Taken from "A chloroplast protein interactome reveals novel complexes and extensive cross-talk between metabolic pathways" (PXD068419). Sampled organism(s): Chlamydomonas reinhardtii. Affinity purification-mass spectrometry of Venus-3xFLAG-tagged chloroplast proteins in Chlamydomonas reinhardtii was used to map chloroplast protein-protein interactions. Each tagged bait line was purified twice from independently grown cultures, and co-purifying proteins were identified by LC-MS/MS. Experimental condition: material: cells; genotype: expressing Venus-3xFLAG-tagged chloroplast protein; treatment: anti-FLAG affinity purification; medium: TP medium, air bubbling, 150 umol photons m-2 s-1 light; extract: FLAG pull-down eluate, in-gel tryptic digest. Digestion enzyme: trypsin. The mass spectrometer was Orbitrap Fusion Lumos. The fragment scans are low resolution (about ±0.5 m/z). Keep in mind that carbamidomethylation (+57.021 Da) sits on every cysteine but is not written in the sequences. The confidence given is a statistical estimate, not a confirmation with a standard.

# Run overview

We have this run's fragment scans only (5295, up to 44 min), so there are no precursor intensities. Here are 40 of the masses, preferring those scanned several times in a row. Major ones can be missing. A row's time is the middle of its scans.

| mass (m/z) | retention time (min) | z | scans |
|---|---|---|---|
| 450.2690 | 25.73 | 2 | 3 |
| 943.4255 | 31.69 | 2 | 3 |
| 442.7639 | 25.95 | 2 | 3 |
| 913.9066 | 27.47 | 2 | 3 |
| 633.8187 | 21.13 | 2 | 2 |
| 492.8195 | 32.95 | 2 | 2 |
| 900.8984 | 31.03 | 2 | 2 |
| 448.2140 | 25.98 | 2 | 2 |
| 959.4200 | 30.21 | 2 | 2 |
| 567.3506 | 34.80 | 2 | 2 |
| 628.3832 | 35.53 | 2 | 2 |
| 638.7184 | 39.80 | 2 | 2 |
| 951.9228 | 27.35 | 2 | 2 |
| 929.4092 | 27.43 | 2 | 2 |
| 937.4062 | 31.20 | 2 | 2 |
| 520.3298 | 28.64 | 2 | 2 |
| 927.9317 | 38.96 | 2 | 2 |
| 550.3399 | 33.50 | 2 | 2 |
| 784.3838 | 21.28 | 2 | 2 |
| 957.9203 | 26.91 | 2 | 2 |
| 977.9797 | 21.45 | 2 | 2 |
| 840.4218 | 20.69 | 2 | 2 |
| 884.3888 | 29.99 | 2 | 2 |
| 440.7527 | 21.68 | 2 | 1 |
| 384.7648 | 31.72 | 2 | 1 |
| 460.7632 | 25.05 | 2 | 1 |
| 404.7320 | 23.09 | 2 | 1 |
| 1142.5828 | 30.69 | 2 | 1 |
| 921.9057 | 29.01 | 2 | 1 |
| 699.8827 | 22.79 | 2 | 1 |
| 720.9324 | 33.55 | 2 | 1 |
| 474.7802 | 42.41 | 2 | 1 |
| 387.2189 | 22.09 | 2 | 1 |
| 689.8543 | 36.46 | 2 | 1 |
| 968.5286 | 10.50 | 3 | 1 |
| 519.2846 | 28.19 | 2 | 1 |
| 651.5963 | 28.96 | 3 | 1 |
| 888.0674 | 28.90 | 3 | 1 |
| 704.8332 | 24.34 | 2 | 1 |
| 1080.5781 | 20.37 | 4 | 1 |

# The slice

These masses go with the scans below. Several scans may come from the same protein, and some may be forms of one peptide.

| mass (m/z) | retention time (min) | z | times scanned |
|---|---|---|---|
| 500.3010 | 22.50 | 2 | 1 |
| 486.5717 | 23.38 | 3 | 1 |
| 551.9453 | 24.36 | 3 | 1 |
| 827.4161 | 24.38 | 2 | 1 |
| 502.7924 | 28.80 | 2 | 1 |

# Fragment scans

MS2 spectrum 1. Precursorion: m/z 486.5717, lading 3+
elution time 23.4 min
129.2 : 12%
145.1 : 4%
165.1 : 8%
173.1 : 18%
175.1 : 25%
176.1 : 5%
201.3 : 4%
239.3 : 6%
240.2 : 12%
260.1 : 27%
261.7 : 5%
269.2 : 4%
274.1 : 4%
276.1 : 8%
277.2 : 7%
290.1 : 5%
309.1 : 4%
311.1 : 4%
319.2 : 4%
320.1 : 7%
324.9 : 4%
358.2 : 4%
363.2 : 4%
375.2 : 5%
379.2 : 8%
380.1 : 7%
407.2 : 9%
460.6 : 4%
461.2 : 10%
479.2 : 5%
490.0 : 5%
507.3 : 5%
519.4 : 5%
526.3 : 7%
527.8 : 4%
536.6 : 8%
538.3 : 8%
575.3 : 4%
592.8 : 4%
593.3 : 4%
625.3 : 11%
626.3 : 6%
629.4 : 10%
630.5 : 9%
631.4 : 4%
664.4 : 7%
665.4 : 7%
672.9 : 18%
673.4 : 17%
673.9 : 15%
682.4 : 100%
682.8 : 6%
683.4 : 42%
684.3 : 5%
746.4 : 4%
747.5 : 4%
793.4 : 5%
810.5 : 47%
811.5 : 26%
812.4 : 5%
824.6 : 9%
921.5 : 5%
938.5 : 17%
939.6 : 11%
Identified fragments: y1 175.1 | y3 375.2 | y4 538.3 | y5 625.3 | y6 682.4 | y7 810.5 | y8 938.5 | y11++ 629.4 | y12++ 672.9 | b2 201.3 | y3-NH3 358.2 | y7-NH3 793.4 | y8-NH3 921.5 | b3-H2O 240.2 | a2 173.1 | b9++ or y8-NH3++ 461.2 | y7 13C 811.5 | y8 13C 939.6
Possible peptides:
1. ISGDFQKGSYAER [confident]
Protein: transketolase (CHLRE_02g080200v5, A8IAN1)

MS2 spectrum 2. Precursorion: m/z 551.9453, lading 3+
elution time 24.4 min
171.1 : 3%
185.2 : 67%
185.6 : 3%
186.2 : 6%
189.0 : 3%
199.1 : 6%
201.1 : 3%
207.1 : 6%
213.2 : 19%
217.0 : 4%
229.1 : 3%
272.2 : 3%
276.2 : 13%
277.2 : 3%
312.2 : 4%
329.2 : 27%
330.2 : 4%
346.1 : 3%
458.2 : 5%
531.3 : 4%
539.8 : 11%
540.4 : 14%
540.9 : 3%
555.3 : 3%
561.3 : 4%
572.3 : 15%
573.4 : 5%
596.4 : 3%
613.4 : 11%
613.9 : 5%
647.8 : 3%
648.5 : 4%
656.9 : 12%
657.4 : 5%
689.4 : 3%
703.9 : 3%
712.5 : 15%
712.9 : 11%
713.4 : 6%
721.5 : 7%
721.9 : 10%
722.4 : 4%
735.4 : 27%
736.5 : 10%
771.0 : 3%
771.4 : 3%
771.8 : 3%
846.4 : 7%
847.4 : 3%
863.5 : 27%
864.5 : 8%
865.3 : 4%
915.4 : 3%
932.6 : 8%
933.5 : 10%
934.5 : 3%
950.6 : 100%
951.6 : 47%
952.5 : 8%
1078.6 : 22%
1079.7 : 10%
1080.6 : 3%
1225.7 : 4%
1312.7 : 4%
Identified fragments: y2 272.2 | y3 329.2 | y4 458.2 | y5 572.3 | y6 735.4 | y7 863.5 | y8 950.6 | y9 1078.6 | y9++ 539.8 | y10 1225.7 | y10++ 613.4 | y11 1312.7 | y11++ 656.9 | y12++ 721.5 | y13++ 771.0 | b2 213.2 | y3-NH3 312.2 | y5-NH3 555.3 | y7-NH3 846.4 | y8-NH3 933.5 | y11-H2O++ 647.8 | y12-H2O++ 712.5 | a2 185.2 | y5 13C 573.4 | y6 13C 736.5 | y7-NH3 13C 847.4 | y7 13C 864.5 | y8-NH3 13C 934.5 | y8 13C 951.6 | y9 13C 1079.7
Possible peptides:
1. LVESFKSQYNEGPR [confident]
Protein: 60S ribosomal protein L7a (CHLRE_12g529651v5, A0A2K3D4Q4)

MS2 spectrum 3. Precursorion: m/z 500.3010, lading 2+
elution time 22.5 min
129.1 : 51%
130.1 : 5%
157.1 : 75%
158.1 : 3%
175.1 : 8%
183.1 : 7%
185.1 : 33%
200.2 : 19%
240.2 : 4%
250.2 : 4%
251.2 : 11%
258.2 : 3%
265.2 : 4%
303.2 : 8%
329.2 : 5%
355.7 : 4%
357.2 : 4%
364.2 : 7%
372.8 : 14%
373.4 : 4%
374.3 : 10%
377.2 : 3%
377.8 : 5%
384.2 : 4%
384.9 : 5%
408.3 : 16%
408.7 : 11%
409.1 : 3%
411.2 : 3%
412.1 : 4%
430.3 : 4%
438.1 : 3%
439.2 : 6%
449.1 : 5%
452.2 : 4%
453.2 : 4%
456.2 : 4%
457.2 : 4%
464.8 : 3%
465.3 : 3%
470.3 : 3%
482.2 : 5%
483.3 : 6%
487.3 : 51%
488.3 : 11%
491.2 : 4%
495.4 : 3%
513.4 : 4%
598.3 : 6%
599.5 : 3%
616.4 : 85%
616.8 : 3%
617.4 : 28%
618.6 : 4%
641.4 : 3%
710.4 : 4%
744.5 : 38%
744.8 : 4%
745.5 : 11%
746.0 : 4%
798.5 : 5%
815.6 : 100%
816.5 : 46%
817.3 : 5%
Identified fragments: y1 175.1 | y2 303.2 | y3 374.3 | y4 487.3 | y5 616.4 | y6 744.5 | y6++ 372.8 | y7 815.6 | y7++ 408.3 | b2 185.1 | b5 513.4 | y4-NH3 470.3 | y7-NH3 798.5 | b5-H2O 495.4 | a2 157.1 | y4 13C 488.3 | y7 13C 816.5
Possible peptides:
1. AIAKELAQR [confident]
Protein: 60S ribosomal protein L7a (CHLRE_12g529651v5, A0A2K3D4Q4)

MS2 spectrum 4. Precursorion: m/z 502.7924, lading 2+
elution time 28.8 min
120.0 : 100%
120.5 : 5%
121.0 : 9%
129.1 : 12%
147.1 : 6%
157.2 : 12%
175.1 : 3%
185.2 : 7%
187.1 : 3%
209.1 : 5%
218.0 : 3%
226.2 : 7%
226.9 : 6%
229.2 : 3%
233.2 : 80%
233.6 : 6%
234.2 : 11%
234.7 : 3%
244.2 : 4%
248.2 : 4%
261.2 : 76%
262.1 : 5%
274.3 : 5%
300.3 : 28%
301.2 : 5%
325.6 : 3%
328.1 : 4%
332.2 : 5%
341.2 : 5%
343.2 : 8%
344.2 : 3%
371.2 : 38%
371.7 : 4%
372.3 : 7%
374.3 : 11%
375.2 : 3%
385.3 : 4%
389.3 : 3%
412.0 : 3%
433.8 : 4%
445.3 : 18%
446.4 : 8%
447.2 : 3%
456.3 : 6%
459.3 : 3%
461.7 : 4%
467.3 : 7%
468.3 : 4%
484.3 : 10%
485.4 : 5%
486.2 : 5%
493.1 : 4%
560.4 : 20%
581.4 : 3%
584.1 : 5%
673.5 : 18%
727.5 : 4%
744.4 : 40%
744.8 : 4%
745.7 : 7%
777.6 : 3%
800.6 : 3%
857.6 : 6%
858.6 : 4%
Identified fragments: y1 147.1 | y3 374.3 | y6 673.5 | y7 744.4 | y8 857.6 | b3 332.2 | y1-H2O 129.1 | a2 233.2 | y2 or b2 261.2 | y4 or b4 445.3 | y5 or b5 560.4 | y3 13C 375.2
Possible peptides:
1. FLAIDAINK [confident]
Protein: transketolase (CHLRE_02g080200v5, A8IAN1)

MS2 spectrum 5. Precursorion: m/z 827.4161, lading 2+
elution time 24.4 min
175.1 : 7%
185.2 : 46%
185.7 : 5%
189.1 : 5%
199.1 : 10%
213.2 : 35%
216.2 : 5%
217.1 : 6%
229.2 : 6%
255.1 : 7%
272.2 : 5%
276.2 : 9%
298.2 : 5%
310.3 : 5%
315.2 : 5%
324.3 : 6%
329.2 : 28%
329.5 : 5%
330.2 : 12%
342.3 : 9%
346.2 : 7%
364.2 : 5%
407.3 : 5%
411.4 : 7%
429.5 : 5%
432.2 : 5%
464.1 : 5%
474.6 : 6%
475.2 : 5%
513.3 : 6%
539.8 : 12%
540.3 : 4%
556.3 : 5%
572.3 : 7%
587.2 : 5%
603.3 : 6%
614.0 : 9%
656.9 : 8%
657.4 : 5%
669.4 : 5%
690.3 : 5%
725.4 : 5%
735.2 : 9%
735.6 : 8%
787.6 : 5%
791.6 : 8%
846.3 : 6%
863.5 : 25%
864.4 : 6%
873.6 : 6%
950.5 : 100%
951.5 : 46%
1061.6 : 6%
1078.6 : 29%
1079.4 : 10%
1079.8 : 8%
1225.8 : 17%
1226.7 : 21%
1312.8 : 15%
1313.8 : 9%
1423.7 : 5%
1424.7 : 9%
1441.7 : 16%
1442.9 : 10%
Same neutral mass as scan 2, in a different charge state and at about the same time. Shared peaks include scan 2's y6, y7, y8, y9, y9++, y10, y11 and y11++.
Identified fragments: y1 175.1 | y2 272.2 | y3 329.2 | y5 572.3 | y6 735.2 | y7 863.5 | y7++ 432.2 | y8 950.5 | y9 1078.6 | y9++ 539.8 | y10 1225.8 | y11 1312.8 | y11++ 656.9 | y12 1441.7 | b2 213.2 | b3 342.3 | b7 791.6 | y2-NH3 255.1 | y7-NH3 846.3 | y9-NH3 1061.6 | y12-H2O 1423.7 | y12-NH3 1424.7 | b3-H2O 324.3 | b4-H2O 411.4 | a2 185.2 | y7 13C 864.4 | y8 13C 951.5 | y9 13C 1079.4 | y11 13C 1313.8 | y12 13C 1442.9
Possible peptides:
1. LVESFKSQYNEGPR [confident]
Protein: 60S ribosomal protein L7a (CHLRE_12g529651v5, A0A2K3D4Q4)

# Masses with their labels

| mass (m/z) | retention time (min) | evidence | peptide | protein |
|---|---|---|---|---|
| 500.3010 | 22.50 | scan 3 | AIAKELAQR | 60S ribosomal protein L7a (A0A2K3D4Q4) |
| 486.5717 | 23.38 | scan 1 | ISGDFQKGSYAER | transketolase (A8IAN1) |
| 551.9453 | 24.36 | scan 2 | LVESFKSQYNEGPR | 60S ribosomal protein L7a (A0A2K3D4Q4) |
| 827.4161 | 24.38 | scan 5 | LVESFKSQYNEGPR | 60S ribosomal protein L7a (A0A2K3D4Q4) |
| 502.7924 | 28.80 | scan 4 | FLAIDAINK | transketolase (A8IAN1) |

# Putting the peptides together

- Scans 1 and 4: 2 peptides of transketolase (CHLRE_02g080200v5, A8IAN1). These scans cover residues 64-72 and 443-455 of its 718 residues.
- Scans 2, 3 and 5: 2 peptides of 60S ribosomal protein L7a (CHLRE_12g529651v5, A0A2K3D4Q4). These scans cover residues 147-160 and 182-190 of its 193 residues.